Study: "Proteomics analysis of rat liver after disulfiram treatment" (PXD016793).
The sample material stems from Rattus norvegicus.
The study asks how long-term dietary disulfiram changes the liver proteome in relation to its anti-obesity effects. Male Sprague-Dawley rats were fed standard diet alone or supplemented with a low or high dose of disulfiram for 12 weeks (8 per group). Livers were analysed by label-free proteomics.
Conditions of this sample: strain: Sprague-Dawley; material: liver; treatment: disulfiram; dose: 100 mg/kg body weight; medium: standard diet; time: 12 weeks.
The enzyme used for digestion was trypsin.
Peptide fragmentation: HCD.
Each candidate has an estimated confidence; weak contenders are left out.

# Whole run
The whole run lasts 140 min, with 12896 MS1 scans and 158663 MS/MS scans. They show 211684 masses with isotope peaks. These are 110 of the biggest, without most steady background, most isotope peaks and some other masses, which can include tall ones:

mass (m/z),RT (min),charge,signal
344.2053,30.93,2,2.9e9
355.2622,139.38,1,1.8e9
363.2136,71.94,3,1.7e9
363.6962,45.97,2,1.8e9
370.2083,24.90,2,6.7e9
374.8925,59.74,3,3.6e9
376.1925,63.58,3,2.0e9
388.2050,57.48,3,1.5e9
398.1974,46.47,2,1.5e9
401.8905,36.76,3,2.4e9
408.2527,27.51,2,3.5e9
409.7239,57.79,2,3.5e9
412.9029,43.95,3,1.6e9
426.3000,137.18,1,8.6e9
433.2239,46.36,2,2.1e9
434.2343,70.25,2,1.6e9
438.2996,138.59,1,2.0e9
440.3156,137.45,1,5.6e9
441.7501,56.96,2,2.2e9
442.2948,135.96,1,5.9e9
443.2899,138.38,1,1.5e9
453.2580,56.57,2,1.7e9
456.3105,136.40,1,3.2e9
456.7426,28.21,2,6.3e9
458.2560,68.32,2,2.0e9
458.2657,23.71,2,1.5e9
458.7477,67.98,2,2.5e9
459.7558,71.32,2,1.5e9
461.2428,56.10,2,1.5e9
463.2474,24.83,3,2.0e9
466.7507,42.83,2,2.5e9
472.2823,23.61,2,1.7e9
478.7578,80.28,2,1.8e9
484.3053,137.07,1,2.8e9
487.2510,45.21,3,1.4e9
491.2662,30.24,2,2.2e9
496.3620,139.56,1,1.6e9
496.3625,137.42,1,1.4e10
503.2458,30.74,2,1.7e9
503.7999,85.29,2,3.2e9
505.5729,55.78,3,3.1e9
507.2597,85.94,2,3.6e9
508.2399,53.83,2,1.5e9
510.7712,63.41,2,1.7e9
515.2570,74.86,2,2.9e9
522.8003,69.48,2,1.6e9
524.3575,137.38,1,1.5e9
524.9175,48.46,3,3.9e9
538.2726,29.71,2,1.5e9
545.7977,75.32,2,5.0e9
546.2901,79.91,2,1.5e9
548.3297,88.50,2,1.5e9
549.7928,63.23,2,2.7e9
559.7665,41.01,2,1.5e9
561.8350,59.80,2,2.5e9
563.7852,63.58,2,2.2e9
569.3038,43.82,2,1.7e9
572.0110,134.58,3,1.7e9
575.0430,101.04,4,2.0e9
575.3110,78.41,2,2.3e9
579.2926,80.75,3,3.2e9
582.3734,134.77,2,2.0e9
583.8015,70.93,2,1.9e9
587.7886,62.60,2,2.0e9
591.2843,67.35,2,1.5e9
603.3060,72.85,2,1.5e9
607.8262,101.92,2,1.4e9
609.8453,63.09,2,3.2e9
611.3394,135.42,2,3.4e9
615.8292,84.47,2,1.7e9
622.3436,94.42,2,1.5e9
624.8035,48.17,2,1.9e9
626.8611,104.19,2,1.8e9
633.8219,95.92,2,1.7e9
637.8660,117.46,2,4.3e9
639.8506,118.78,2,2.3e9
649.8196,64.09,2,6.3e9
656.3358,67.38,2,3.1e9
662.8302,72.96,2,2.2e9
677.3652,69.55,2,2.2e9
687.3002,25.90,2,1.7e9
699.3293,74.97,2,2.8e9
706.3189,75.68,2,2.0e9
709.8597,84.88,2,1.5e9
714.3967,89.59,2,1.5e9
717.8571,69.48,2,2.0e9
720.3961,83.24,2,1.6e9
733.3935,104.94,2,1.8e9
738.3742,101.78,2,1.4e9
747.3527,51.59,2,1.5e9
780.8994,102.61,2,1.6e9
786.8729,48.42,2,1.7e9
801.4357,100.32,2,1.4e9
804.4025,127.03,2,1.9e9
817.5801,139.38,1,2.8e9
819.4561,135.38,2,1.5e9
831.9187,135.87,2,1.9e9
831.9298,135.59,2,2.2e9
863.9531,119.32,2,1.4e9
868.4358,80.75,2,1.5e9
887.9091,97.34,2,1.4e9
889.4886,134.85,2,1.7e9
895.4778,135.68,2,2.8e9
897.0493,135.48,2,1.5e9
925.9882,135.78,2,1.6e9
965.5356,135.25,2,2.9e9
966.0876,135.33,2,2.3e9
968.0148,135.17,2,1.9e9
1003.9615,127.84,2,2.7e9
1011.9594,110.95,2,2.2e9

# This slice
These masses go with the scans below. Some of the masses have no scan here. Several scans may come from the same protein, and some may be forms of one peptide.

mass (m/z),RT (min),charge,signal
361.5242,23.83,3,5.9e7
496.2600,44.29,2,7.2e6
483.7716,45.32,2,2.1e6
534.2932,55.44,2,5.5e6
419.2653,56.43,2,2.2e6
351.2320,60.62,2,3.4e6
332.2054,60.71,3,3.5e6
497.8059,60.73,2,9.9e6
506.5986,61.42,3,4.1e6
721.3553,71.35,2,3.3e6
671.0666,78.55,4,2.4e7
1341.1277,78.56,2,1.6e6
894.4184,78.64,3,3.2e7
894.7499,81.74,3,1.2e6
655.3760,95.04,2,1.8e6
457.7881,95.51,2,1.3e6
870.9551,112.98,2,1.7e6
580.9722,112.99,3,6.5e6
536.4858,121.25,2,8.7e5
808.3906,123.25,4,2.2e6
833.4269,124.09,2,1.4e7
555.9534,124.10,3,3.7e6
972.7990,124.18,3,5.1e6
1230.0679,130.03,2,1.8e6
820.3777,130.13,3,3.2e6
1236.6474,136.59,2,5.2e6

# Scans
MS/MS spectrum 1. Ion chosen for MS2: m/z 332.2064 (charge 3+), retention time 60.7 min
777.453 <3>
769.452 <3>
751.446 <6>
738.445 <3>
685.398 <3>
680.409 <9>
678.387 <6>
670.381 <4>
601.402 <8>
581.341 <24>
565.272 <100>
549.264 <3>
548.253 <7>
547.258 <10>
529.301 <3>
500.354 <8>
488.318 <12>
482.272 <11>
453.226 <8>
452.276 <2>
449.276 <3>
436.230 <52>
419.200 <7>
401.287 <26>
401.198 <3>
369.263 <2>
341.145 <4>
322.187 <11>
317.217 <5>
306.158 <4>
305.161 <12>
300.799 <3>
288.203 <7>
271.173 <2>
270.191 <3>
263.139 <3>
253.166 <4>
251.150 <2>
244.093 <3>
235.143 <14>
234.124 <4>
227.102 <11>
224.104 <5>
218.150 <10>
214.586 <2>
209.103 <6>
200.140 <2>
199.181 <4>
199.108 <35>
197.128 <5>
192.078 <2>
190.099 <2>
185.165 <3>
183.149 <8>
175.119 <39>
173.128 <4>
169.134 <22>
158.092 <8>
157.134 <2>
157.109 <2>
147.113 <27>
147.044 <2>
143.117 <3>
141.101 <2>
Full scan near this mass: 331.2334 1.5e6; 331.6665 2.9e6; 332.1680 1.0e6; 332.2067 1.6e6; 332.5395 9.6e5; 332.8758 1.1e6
Annotation: 147.11 is y1+, 218.15 is y2+, 317.22 is y3+, 529.30 is y5+, 685.40 is y6+, 449.28 is y8++, 197.13 is b2+, 678.39 is b6+, 777.45 is b7+, 200.14 is y2-H2O+, 169.13 is a2+
Peptide call: PVIRPDVAK (very likely)
Source protein: Propionyl-CoA carboxylase alpha chain, mitochondrial (Pcca, P14882)

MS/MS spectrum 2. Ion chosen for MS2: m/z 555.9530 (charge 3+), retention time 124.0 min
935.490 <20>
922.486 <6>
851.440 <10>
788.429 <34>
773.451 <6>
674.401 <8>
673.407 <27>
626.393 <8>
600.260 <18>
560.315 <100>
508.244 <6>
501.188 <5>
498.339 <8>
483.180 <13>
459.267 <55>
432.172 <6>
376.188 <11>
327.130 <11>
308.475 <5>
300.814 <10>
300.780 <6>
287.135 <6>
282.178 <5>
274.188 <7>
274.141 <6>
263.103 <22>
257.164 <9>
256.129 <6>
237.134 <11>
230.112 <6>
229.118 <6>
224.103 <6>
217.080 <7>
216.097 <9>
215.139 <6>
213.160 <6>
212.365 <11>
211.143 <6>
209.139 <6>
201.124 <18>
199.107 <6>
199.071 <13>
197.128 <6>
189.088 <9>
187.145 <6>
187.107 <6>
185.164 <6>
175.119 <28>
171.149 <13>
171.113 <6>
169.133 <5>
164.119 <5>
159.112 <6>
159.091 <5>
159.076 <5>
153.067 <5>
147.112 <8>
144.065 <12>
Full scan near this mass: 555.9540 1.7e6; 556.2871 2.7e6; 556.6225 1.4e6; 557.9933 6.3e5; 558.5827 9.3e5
Annotation: 175.12 is y1+, 274.19 is y2+, 459.27 is y4+, 560.32 is y5+, 673.41 is y6+, 788.43 is y7+, 935.49 is y8+, 217.08 is b2+, 432.17 is b4+, 257.16 is y2-NH3+, 199.07 is b2-H2O+, 327.13 is b3-H2O+, 501.19 is b5-H2O+, 600.26 is b6-H2O+, 189.09 is a2+, 159.08 is TG internal, 159.11 is SV-CO internal, 185.16 is VL-CO internal, 187.11 is SV internal, 187.15 is IT-CO internal, 197.13 is IT-H2O internal, 201.12 is DI-CO internal, 213.16 is VL internal, 215.14 is IT internal, 216.10 is QS internal, 229.12 is DI internal, 230.11 is TQ internal, 256.13 is SSV-H2O internal, 263.10 is FD internal, 274.14 is SSV internal, 287.14 is TGQ internal, 376.19 is LFD internal
Peptide call: DTQSSVLFDITGQVR (near certain)
Source protein: Major vault protein (Mvp, Q62667)

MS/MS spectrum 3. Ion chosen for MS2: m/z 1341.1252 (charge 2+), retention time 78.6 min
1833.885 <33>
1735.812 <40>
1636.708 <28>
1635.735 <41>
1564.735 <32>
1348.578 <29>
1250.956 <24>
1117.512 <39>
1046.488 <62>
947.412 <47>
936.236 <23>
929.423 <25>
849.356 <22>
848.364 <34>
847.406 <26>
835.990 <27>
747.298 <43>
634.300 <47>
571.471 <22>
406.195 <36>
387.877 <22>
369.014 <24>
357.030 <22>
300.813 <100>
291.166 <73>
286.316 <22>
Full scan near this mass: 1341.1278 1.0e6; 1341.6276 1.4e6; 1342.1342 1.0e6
Annotation: 291.17 is y3+, 406.20 is y4+, 634.30 is y6+, 847.41 is y8+, 1564.74 is y15+, 1635.74 is y16+, 1833.89 is y18+, 747.30 is b6+, 848.36 is b7+, 947.41 is b8+, 1046.49 is b9+, 1117.51 is b10+, 929.42 is b8-H2O+
Peptide call: LHDEDHTVVASNNGPTFNVEVDGSK (very likely)
Source protein: Propionyl-CoA carboxylase alpha chain, mitochondrial (Pcca, P14882)

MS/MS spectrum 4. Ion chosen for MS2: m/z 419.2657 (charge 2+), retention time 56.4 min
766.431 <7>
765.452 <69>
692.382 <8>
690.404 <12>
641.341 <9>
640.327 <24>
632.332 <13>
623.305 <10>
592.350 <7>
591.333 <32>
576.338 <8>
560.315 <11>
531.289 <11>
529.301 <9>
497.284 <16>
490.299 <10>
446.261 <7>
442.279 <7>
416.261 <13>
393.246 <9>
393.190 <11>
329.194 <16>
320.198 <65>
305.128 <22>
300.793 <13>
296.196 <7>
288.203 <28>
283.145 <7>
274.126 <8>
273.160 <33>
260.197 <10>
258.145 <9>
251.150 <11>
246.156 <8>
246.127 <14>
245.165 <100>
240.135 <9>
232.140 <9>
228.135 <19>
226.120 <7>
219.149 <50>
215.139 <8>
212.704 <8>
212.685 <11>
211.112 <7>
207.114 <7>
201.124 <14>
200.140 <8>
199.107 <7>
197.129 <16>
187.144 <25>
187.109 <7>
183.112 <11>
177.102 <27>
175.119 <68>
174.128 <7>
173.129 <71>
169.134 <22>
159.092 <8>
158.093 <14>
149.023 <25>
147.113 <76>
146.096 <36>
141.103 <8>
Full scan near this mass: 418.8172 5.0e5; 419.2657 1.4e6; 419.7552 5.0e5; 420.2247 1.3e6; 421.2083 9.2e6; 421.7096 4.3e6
Annotation: none
Peptide call: unidentified

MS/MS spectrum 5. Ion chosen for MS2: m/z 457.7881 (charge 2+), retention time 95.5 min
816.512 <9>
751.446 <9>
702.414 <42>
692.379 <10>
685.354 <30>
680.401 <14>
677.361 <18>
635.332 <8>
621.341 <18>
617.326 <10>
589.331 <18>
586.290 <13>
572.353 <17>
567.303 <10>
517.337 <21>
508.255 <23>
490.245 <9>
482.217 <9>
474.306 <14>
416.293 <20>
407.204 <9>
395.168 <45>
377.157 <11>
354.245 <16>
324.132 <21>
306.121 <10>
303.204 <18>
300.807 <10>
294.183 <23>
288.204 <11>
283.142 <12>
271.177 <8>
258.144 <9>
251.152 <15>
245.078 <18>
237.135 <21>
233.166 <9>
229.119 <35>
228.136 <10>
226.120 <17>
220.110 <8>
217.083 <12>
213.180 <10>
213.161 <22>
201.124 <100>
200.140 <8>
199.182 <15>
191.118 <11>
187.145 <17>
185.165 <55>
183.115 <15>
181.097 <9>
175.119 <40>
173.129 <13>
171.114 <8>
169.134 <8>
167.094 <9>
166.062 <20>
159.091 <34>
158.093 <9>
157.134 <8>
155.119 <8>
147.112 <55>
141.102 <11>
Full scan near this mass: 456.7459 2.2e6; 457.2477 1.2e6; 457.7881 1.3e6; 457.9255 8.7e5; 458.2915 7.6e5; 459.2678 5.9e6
Annotation: 175.12 is y1+, 288.20 is y2+, 474.31 is y4+, 589.33 is y5+, 702.41 is y6+, 213.16 is b2+, 158.09 is y1-NH3+, 271.18 is y2-NH3+, 185.17 is a2+
Peptide call: VLIDSVLR (near certain)
Source protein: ATP-dependent RNA helicase DHX29 (Dhx29, D3ZHW0)

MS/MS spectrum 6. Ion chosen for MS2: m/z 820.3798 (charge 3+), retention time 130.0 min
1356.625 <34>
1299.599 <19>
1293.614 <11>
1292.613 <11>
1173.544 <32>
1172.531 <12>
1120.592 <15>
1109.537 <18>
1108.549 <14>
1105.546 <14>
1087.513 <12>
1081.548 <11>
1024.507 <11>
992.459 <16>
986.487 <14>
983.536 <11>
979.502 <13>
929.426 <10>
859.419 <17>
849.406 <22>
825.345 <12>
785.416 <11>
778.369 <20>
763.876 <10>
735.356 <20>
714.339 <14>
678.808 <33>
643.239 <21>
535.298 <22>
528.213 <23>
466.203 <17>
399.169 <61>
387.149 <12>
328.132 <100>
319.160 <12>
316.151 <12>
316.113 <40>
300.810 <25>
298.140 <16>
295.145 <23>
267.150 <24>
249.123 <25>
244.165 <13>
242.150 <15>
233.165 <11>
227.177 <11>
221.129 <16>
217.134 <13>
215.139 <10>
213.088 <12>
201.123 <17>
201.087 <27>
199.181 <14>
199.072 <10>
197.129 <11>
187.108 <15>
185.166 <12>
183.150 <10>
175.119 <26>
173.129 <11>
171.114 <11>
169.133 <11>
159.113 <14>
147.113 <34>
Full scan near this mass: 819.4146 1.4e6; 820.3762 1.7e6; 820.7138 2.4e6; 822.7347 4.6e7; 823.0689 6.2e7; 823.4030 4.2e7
Annotation: 147.11 is y1+, 319.16 is y3+, 466.20 is y4+, 778.37 is y7+, 849.41 is y8+, 986.49 is y9+, 1087.51 is y10+, 1299.60 is y12+, 1356.63 is y13+, 678.81 is y13++, 735.36 is y14++, 859.42 is y16++, 328.13 is b3+, 399.17 is b4+, 528.21 is b5+, 643.24 is b6+, 785.42 is y8-CH4SO+, 825.35 is b8-H2O+, 298.14 is DVT-H2O internal, 316.11 is AED internal, 316.15 is DVT internal, 387.15 is AAED internal
Peptide call: C(+39.99)LAAEDVTFIGPDTHAIQAM(+15.99)GDK (likely)
Source protein: Propionyl-CoA carboxylase alpha chain, mitochondrial (Pcca, P14882), if the peptide is right

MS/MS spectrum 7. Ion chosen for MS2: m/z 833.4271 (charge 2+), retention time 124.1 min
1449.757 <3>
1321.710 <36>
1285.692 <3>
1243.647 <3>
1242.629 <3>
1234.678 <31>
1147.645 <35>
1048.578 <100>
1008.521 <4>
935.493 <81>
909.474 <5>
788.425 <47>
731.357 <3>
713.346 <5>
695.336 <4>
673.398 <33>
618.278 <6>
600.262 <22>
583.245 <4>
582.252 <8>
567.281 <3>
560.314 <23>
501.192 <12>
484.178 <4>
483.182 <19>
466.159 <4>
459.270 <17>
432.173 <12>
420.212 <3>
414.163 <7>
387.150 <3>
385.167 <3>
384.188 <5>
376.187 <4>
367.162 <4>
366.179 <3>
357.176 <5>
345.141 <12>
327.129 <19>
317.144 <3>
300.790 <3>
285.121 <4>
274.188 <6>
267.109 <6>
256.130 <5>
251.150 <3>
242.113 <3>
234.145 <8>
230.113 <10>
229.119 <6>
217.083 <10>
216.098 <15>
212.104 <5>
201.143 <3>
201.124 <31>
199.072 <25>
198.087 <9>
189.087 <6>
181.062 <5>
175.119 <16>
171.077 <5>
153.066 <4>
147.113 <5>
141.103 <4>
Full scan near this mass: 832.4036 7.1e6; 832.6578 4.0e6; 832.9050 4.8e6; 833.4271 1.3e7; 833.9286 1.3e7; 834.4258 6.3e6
Same neutral mass as scan 2, at another charge and at about the same time. Shared peaks include that scan's b4+, y1+, y2+, y4+, y5+, y6+, y7+ and y8+.
Annotation: 175.12 is y1+, 274.19 is y2+, 459.27 is y4+, 560.31 is y5+, 673.40 is y6+, 788.43 is y7+, 935.49 is y8+, 1048.58 is y9+, 1147.65 is y10+, 1234.68 is y11+, 1321.71 is y12+, 1449.76 is y13+, 217.08 is b2+, 345.14 is b3+, 432.17 is b4+, 618.28 is b6+, 731.36 is b7+, 199.07 is b2-H2O+, 327.13 is b3-H2O+, 414.16 is b4-H2O+, 501.19 is b5-H2O+, 600.26 is b6-H2O+, 713.35 is b7-H2O+, 189.09 is a2+, 317.14 is a3+, 198.09 is QS-H2O internal, 201.12 is DI-CO internal, 212.10 is TQ-H2O internal, 216.10 is QS internal, 229.12 is DI internal, 230.11 is TQ internal, 376.19 is LFD internal
Peptide call: DTQSSVLFDITGQVR (near certain)
Source protein: Major vault protein (Mvp, Q62667)

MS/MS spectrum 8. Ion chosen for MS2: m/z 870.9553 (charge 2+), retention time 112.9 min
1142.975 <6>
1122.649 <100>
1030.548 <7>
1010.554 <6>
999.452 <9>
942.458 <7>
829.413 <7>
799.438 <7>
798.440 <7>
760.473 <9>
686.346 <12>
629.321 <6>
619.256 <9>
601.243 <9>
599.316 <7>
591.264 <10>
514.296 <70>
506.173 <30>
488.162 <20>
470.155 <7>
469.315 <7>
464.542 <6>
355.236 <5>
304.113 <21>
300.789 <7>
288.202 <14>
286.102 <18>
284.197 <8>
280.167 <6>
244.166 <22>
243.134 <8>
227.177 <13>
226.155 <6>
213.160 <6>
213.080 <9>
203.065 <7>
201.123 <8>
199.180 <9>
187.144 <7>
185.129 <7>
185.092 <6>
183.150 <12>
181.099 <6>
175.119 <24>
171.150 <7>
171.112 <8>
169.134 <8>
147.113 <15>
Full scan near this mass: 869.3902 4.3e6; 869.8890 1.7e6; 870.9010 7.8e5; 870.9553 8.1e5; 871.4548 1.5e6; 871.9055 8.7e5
Annotation: 147.11 is y1+, 599.32 is y5+, 686.35 is y6+, 799.44 is y7+, 1122.65 is y10+, 203.07 is b2+, 304.11 is b3+, 506.17 is b5+, 619.26 is b6+, 286.10 is b3-H2O+, 488.16 is b5-H2O+, 601.24 is b6-H2O+, 591.26 is a6+, 199.18 is LL-CO internal, 201.12 is LS internal, 227.18 is LL internal
Peptide call: SDTSDIPLLLSHVESK (near certain)
Source protein: Family with sequence similarity 98, member B (Fam98b, D4AE02)

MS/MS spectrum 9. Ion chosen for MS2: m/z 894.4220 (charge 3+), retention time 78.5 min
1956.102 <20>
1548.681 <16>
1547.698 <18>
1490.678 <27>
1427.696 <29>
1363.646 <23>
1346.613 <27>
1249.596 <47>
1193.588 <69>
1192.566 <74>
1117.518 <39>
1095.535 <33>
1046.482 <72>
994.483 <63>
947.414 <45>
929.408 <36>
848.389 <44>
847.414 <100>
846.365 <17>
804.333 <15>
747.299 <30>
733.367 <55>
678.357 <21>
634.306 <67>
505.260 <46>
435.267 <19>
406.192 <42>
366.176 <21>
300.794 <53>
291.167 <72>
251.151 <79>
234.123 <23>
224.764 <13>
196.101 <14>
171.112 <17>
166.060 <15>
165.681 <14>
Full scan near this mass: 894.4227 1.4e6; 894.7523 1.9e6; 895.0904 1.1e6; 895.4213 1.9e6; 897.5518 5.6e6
The same neutral mass as scan 3, in a different charge state and at about the same time. The peaks in common include that scan's b6+, b8+, b9+, b10+, y3+, y4+, y6+ and y8+.
Annotation: 291.17 is y3+, 406.19 is y4+, 505.26 is y5+, 634.31 is y6+, 733.37 is y7+, 847.41 is y8+, 994.48 is y9+, 1095.54 is y10+, 1192.57 is y11+, 1249.60 is y12+, 1363.65 is y13+, 251.15 is b2+, 366.18 is b3+, 747.30 is b6+, 947.41 is b8+, 1046.48 is b9+, 1117.52 is b10+, 1346.61 is y13-NH3+, 1547.70 is y15-NH3+, 929.41 is b8-H2O+, 171.11 is VA internal
Peptide call: LHDEDHTVVASNNGPTFNVEVDGSK (near certain)
Source protein: Propionyl-CoA carboxylase alpha chain, mitochondrial (Pcca, P14882)

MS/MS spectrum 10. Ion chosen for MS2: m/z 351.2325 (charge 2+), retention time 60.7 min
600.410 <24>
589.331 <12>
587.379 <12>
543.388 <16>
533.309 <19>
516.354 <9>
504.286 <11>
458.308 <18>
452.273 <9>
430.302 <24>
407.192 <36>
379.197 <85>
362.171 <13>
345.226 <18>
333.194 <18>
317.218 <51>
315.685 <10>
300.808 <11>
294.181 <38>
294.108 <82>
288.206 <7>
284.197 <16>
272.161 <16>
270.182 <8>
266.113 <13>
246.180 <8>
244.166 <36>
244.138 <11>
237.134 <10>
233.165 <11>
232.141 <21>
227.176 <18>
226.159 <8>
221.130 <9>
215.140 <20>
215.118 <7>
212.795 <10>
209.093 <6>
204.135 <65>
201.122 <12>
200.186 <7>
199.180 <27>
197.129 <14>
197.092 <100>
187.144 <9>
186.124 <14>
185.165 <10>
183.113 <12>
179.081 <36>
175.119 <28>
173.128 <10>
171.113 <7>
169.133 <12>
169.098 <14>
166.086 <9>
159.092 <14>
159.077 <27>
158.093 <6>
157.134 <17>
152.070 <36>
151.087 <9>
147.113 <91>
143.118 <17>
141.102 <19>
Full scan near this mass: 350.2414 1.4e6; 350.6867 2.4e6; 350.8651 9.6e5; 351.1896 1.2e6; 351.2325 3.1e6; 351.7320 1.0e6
Annotation: 147.11 is y1+, 204.14 is y2+, 317.22 is y3+, 430.30 is y4+, 543.39 is y5+, 600.41 is y6+, 159.08 is b2+, 272.16 is b3+, 186.12 is y2-H2O+, 244.17 is a3+, 284.20 is GLI internal
Peptide call: TGLIIGK (very likely)
Source protein: Far upstream element-binding protein 1 (Fubp1, Q32PX7)

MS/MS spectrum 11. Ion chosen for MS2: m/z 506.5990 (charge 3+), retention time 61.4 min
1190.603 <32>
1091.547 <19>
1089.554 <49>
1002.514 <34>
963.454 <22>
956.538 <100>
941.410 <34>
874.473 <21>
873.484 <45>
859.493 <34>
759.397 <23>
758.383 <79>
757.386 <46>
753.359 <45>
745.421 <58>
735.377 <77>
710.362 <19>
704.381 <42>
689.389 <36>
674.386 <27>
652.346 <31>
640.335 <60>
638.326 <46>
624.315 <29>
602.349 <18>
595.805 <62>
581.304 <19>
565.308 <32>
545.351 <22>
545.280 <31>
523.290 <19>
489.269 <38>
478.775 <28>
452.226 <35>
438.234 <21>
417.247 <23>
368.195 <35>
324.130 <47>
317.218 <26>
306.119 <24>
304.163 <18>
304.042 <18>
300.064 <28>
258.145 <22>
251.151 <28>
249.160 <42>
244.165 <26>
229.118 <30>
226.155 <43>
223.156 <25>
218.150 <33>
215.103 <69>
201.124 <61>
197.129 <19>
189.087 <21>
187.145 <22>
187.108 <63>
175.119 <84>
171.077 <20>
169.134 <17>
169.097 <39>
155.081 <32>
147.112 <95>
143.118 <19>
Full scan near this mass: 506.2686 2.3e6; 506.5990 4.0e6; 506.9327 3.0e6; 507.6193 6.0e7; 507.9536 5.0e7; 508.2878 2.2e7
Annotation: 175.12 is y1+, 304.16 is y2+, 417.25 is y3+, 674.39 is y5+, 745.42 is y6+, 873.48 is y7+, 1002.51 is y8+, 1089.55 is y9+, 545.28 is y9++, 1190.60 is y10+, 595.81 is y10++, 652.35 is y11++, 215.10 is b2+, 187.11 is a2+, 759.40 is precursor++
Peptide call: VDLTSEQAEKLER (near certain)
Source protein: Family with sequence similarity 98, member B (Fam98b, D4AE02)

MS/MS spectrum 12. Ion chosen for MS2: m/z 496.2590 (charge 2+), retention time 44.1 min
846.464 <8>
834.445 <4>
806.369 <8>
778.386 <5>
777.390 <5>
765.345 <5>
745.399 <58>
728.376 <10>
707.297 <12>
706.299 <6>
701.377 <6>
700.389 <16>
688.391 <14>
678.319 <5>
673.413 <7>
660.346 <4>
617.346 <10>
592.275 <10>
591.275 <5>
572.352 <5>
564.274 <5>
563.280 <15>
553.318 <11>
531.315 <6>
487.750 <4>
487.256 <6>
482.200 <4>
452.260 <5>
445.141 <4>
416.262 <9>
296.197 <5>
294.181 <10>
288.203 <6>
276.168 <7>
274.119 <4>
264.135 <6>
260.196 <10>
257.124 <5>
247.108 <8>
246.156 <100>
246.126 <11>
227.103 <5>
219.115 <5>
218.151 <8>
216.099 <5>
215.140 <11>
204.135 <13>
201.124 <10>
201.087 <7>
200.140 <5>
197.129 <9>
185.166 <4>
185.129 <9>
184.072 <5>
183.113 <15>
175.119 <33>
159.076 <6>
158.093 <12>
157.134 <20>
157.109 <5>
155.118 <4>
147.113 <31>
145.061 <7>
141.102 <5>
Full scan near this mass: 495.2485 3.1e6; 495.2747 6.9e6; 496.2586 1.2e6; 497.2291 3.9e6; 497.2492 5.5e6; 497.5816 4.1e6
Annotation: none
Peptide call: no confident match

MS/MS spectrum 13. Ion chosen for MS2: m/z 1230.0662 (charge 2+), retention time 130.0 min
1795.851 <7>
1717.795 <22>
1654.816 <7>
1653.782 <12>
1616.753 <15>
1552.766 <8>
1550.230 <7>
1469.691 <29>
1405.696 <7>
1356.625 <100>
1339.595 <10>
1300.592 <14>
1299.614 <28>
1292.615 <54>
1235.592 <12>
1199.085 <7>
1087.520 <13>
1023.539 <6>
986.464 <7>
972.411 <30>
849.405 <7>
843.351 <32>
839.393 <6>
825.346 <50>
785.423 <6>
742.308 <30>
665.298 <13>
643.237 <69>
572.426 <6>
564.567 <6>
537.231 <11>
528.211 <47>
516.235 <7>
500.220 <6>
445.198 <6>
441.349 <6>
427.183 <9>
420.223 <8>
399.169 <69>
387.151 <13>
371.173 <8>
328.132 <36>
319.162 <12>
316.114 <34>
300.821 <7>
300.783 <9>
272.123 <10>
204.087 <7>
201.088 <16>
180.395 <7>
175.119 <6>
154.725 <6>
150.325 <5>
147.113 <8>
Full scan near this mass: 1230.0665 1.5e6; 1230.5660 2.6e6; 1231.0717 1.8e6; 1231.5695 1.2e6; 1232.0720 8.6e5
Annotation: 147.11 is y1+, 319.16 is y3+, 537.23 is y5+, 665.30 is y6+, 849.41 is y8+, 986.46 is y9+, 1087.52 is y10+, 1299.61 is y12+, 1356.63 is y13+, 1469.69 is y14+, 1616.75 is y15+, 1717.80 is y16+, 328.13 is b3+, 399.17 is b4+, 528.21 is b5+, 643.24 is b6+, 742.31 is b7+, 843.35 is b8+, 1235.59 is y12-CH4SO+, 1292.62 is y13-CH4SO+, 1339.60 is y13-NH3+, 1405.70 is y14-CH4SO+, 1552.77 is y15-CH4SO+, 825.35 is b8-H2O+, 972.41 is b9-H2O+, 371.17 is a4+, 500.22 is a5+, 201.09 is AE internal, 272.12 is AAE internal, 316.11 is AED internal, 387.15 is AAED internal
Peptide call: C(+39.99)LAAEDVTFIGPDTHAIQAM(+15.99)GDK (likely)
Source protein: Propionyl-CoA carboxylase alpha chain, mitochondrial (Pcca, P14882), if the peptide is right

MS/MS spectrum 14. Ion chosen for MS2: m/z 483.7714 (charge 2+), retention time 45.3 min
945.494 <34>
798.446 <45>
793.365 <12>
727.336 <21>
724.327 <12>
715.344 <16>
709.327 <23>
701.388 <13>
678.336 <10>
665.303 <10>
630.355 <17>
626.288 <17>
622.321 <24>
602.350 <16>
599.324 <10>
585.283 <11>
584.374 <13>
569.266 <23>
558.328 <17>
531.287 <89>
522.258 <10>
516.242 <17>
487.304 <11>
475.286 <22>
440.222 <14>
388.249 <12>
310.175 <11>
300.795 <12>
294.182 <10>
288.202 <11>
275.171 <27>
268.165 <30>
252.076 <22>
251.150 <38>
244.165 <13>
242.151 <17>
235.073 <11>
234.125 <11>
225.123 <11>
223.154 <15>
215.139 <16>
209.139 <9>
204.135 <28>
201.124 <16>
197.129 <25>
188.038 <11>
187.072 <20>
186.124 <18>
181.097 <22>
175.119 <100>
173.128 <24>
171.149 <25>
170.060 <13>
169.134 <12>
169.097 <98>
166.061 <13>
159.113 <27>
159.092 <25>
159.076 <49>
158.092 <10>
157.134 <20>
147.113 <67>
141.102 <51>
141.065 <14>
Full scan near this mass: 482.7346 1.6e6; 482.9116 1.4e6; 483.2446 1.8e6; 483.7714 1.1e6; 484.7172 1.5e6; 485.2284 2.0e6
Annotation: 175.12 is y1+, 531.29 is y5+, 630.36 is y6+, 701.39 is y7+, 798.45 is y8+, 169.10 is b2+, 158.09 is y1-NH3+, 141.10 is a2+, 268.17 is PAV internal
Peptide call: PAPAVPTSAR (near certain)
Source protein: ATP-dependent RNA helicase DHX29 (Dhx29, D3ZHW0)

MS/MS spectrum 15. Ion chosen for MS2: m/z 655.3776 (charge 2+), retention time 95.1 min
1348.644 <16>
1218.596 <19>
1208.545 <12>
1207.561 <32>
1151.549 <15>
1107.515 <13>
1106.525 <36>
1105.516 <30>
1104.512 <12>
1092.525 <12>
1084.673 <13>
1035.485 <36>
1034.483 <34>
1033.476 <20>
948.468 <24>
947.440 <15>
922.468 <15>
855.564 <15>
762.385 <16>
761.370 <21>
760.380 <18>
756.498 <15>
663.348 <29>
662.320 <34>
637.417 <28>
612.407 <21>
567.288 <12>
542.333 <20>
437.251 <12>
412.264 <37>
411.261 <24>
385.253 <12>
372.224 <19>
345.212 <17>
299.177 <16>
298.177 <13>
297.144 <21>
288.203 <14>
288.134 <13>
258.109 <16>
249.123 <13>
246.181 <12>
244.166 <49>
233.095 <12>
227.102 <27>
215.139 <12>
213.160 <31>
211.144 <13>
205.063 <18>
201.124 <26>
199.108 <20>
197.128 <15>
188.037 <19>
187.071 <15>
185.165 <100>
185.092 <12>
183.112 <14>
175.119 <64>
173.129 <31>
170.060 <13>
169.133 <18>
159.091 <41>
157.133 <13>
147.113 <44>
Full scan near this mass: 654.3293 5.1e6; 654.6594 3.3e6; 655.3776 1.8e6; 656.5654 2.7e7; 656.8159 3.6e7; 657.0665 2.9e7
Annotation: none
Peptide call: unidentified

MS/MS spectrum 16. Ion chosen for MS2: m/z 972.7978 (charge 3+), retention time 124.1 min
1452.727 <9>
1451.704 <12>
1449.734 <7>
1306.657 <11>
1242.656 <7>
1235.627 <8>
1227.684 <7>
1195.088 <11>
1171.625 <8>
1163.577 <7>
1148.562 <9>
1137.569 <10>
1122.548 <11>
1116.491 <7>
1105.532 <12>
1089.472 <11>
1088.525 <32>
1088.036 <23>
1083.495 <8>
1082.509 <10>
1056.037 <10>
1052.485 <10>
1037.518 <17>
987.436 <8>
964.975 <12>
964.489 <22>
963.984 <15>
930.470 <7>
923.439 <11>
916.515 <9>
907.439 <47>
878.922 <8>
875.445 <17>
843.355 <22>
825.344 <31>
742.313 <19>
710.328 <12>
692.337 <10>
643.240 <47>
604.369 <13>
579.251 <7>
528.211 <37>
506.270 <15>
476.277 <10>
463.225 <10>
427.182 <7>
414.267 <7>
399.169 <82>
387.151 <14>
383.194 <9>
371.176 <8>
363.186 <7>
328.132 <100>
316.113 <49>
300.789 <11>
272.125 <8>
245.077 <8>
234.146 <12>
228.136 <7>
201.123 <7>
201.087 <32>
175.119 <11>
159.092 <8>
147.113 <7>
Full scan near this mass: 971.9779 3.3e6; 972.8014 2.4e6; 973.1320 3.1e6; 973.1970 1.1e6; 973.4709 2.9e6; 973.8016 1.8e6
Annotation: 147.11 is y1+, 234.15 is y2+, 363.19 is y3+, 476.28 is y4+, 604.37 is y5+, 923.44 is y8+, 1122.55 is y10+, 1235.63 is y11+, 1306.66 is y12+, 878.92 is y16++, 907.44 is y17++, 963.98 is y18++, 1037.52 is y19++, 1088.04 is y20++, 1137.57 is y21++, 1195.09 is y22++, 328.13 is b3+, 399.17 is b4+, 528.21 is b5+, 643.24 is b6+, 742.31 is b7+, 843.36 is b8+, 1105.53 is y10-NH3+, 1171.63 is y11-CH4SO+, 875.45 is y17-CH4SO++, 1056.04 is y20-CH4SO++, 825.34 is b8-H2O+, 371.18 is a4+, 201.09 is AE internal, 201.12 is VT internal, 245.08 is ED internal, 272.13 is AAE internal, 316.11 is AED internal, 383.19 is IGPD internal, 387.15 is AAED internal, 964.49 is y18++ isotope
Peptide call: C(+39.99)LAAEDVTFIGPDTHAIQAM(+15.99)GDKIESK (likely)
Source protein: Propionyl-CoA carboxylase alpha chain, mitochondrial (Pcca, P14882), if the peptide is right

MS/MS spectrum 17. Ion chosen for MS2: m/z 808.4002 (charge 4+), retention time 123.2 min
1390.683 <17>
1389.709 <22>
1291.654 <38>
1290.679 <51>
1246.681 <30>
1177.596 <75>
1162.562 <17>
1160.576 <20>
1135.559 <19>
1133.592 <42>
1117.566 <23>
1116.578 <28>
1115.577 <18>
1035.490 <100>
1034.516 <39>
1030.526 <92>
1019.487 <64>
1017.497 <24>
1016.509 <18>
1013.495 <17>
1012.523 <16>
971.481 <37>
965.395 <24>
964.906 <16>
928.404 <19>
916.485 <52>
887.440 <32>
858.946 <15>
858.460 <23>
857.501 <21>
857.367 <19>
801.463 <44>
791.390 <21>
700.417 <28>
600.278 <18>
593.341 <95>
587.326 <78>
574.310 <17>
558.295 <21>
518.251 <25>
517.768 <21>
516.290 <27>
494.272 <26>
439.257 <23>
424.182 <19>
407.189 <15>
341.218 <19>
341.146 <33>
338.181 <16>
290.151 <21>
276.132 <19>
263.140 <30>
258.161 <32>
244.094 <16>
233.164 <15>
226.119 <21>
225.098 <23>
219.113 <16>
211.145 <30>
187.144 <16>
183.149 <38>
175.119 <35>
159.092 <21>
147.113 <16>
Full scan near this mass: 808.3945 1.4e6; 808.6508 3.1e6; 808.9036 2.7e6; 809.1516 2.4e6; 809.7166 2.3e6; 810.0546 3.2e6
Annotation: 175.12 is y1+, 574.31 is y4+, 857.50 is y7+, 858.46 is y14++, 1116.58 is y19++, 600.28 is b5+, 857.37 is b7+, 928.40 is b8+, 1019.49 is b27+++, 258.16 is a2+, 159.09 is Imm-W
Peptide call: WVNEAQEAASSDNIM(+15.99)VQYHALGLLYHVR (very likely)
Source protein: Coatomer subunit gamma-1 (Copg1, Q4AEF8)

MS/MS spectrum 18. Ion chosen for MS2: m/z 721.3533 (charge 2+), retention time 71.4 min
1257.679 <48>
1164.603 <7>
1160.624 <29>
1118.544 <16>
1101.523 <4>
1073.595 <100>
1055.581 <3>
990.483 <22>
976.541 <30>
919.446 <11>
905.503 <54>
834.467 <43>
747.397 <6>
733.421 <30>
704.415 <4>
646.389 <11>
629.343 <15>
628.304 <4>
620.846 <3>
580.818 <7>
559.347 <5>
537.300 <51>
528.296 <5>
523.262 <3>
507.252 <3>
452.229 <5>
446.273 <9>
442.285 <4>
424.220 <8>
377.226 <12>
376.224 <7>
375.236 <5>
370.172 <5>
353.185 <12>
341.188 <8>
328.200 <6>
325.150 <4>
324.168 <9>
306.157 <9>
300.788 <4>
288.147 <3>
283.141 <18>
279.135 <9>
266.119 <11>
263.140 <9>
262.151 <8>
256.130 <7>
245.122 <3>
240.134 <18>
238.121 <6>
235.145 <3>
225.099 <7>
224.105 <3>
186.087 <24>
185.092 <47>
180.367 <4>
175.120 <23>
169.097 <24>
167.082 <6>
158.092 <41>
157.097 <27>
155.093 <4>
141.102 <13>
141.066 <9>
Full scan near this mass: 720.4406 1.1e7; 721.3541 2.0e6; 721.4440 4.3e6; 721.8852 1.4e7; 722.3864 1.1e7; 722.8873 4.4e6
Annotation: 175.12 is y1+, 747.40 is y5+, 919.45 is y7+, 990.48 is y8+, 1118.54 is y9+, 628.30 is y10++, 324.17 is b3+, 452.23 is b4+, 523.26 is b5+, 158.09 is y1-NH3+, 1101.52 is y9-NH3+, 169.10 is b2-H2O+, 306.16 is b3-H2O+
Peptide call: VSHQAGDC(+57.02)WLIR (near certain)
Source protein: Major vault protein (Mvp, Q62667)
Likely co-fragmented peptide: NAPSPAATSSLAISR, charge 2, m/z 721.89; its peaks: 186.09 is b2+, 262.15 is y2+, 283.14 is b3+, 370.17 is b4+, 375.24 is y3+, 446.27 is y4+, 646.39 is y6+, 733.42 is y7+, 834.47 is y8+, 905.50 is y9+, 976.54 is y10+, 1073.60 is y11+, 1160.62 is y12+, 1257.68 is y13+

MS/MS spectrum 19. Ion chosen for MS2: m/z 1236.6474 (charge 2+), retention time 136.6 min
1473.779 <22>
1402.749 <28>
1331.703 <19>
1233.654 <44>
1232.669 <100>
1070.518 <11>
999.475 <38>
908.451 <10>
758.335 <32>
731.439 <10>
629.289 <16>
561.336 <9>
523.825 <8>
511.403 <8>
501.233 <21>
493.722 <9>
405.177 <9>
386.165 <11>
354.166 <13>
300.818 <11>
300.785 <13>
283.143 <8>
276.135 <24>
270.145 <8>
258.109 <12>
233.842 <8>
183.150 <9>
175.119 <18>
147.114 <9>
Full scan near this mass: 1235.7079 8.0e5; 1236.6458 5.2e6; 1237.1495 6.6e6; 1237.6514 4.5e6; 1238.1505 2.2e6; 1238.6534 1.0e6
Annotation: 147.11 is y1+, 561.34 is y5+, 731.44 is y7+, 1232.67 is y11+, 1402.75 is y13+, 354.17 is b3+, 501.23 is b4+, 629.29 is b5+, 758.34 is b6+, 999.48 is b8+, 1070.52 is b9+, 258.11 is QE internal, 276.14 is FQ internal, 386.17 is QEQ internal, 405.18 is FQE internal
Peptide call: (-17.03)-QEIFQEQLAAVPEFQGLGPLFK (very likely)
Source protein: Coatomer subunit gamma-1 (Copg1, Q4AEF8)

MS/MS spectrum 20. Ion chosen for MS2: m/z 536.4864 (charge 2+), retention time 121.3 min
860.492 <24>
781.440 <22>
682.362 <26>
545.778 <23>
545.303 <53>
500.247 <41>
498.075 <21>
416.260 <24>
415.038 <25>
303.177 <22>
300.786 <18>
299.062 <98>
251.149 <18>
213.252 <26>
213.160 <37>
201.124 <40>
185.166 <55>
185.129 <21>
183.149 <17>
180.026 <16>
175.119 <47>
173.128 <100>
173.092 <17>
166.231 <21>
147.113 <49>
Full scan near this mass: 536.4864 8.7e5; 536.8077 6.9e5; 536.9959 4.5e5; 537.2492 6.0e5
Annotation: none
Peptide call: none found

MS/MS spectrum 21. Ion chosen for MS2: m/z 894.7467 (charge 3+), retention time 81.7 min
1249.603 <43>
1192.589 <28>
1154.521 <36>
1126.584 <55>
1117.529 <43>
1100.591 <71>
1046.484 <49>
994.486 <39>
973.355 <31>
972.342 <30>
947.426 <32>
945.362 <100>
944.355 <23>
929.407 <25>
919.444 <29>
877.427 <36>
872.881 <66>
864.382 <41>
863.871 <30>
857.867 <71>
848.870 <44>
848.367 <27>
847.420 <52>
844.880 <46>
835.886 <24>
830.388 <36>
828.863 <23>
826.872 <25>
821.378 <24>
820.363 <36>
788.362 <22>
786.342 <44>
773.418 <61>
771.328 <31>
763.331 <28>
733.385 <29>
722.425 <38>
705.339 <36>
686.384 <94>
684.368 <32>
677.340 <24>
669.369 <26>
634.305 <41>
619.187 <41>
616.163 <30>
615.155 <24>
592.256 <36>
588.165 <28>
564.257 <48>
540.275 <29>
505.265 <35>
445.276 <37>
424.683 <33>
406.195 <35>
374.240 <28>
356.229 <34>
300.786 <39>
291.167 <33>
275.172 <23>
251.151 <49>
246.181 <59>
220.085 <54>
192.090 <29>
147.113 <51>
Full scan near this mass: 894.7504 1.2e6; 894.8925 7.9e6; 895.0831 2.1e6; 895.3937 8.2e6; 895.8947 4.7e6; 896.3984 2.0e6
Relative to scan 9, this peptide measures about 0.97 Da heavier. Recurring here: that scan's y3+, y4+, y5+, y6+, y8+, y9+, y11+ and y12+.
Annotation: 147.11 is y1+, 291.17 is y3+, 406.20 is y4+, 505.27 is y5+, 634.31 is y6+, 847.42 is y8+, 994.49 is y9+, 1192.59 is y11+, 1249.60 is y12+, 251.15 is b2+, 424.68 is b7++, 947.43 is b8+, 1046.48 is b9+, 1117.53 is b10+, 844.88 is b16++, 830.39 is y8-NH3+, 929.41 is b8-H2O+
Peptide call: LHDEDHTVVASNN(+0.98)GPTFNVEVDGSK (very likely) / LHDEDHTVVASN(+0.98)NGPTFNVEVDGSK (long shot)
Positional isomers that this scan does not fully resolve.
Source protein: Propionyl-CoA carboxylase alpha chain, mitochondrial (Pcca, P14882)

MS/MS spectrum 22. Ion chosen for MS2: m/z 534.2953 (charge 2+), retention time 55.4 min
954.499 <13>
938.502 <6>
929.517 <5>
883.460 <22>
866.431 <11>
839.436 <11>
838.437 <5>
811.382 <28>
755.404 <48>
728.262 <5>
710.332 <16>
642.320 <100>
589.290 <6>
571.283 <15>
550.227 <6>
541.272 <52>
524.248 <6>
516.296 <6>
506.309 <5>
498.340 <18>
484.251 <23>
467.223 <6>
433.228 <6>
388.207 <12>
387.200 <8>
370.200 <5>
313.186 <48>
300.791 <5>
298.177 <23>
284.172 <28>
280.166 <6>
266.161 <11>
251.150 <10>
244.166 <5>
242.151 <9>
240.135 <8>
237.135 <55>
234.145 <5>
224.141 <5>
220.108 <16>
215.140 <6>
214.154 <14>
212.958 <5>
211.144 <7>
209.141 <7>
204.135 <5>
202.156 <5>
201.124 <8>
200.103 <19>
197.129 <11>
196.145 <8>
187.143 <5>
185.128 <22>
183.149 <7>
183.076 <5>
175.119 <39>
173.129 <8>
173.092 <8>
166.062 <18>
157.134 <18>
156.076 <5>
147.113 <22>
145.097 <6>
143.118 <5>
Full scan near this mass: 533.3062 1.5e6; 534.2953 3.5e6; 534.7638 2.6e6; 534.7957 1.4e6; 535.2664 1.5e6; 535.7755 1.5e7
Annotation: 175.12 is y1+, 387.20 is y3+, 484.25 is y4+, 541.27 is y5+, 642.32 is y6+, 755.40 is y7+, 883.46 is y8+, 954.50 is y9+, 185.13 is b2+, 313.19 is b3+, 467.22 is y4-NH3+, 524.25 is y5-NH3+, 866.43 is y8-NH3+, 433.23 is y8-H2O++, 157.13 is a2+, 187.14 is IT-CO internal, 197.13 is IT-H2O internal, 200.10 is AQ internal, 214.15 is QI-CO internal, 215.14 is IT internal, 242.15 is QI internal
Peptide call: IAQITGPPDR (near certain)
Source protein: Far upstream element-binding protein 1 (Fubp1, Q32PX7)

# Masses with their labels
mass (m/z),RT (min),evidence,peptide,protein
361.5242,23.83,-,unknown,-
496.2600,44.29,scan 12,unknown,-
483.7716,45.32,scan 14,PAPAVPTSAR,Dhx29
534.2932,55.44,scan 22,IAQITGPPDR,Fubp1
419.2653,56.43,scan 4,unknown,-
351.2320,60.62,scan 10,TGLIIGK,Fubp1
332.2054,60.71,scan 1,PVIRPDVAK,Pcca
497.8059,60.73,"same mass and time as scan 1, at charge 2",PVIRPDVAK,Pcca
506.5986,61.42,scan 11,VDLTSEQAEKLER,Fam98b
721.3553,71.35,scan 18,VSHQAGDC(+57.02)WLIR,Mvp
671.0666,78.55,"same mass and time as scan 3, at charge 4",LHDEDHTVVASNNGPTFNVEVDGSK,Pcca
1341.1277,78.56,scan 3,LHDEDHTVVASNNGPTFNVEVDGSK,Pcca
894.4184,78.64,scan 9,LHDEDHTVVASNNGPTFNVEVDGSK,Pcca
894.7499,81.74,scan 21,LHDEDHTVVASNN(+0.98)GPTFNVEVDGSK (site uncertain),Pcca
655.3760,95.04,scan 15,unknown,-
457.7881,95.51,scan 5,VLIDSVLR,Dhx29
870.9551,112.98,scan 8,SDTSDIPLLLSHVESK,Fam98b
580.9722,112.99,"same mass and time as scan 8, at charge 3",SDTSDIPLLLSHVESK,Fam98b
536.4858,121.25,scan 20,unknown,-
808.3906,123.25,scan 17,WVNEAQEAASSDNIM(+15.99)VQYHALGLLYHVR,Copg1
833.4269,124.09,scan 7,DTQSSVLFDITGQVR,Mvp
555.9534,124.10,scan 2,DTQSSVLFDITGQVR,Mvp
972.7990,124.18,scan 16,C(+39.99)LAAEDVTFIGPDTHAIQAM(+15.99)GDKIESK (uncertain),"Pcca, if the peptide is right"
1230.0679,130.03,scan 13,C(+39.99)LAAEDVTFIGPDTHAIQAM(+15.99)GDK (uncertain),"Pcca, if the peptide is right"
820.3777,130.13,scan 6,C(+39.99)LAAEDVTFIGPDTHAIQAM(+15.99)GDK (uncertain),"Pcca, if the peptide is right"
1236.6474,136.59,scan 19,(-17.03)-QEIFQEQLAAVPEFQGLGPLFK,Copg1

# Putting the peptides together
- Scans 1, 3, 9 and 21: 2 peptides of Propionyl-CoA carboxylase alpha chain, mitochondrial (Pcca, P14882). These scans cover residues 559-567 and 574-598 of its 737 residues. Scans 6, 13 and 16 may belong here too.
- Scans 2, 7 and 18: 2 peptides of Major vault protein (Mvp, Q62667). These scans cover residues 68-82 and 349-360 of its 861 residues.
- Scans 5 and 14: 2 peptides of ATP-dependent RNA helicase DHX29 (Dhx29, D3ZHW0). These scans cover residues 45-54 and 1331-1338 of its 1366 residues.
- Scans 8 and 11: 2 peptides of Family with sequence similarity 98, member B (Fam98b, D4AE02). These scans cover residues 162-177 and 197-209 of its 434 residues.
- Scans 10 and 22: 2 peptides of Far upstream element-binding protein 1 (Fubp1, Q32PX7). These scans cover residues 317-326 and 383-389 of its 639 residues.
- Scans 17 and 19: 2 peptides of Coatomer subunit gamma-1 (Copg1, Q4AEF8). These scans cover residues 177-204 and 610-631 of its 874 residues.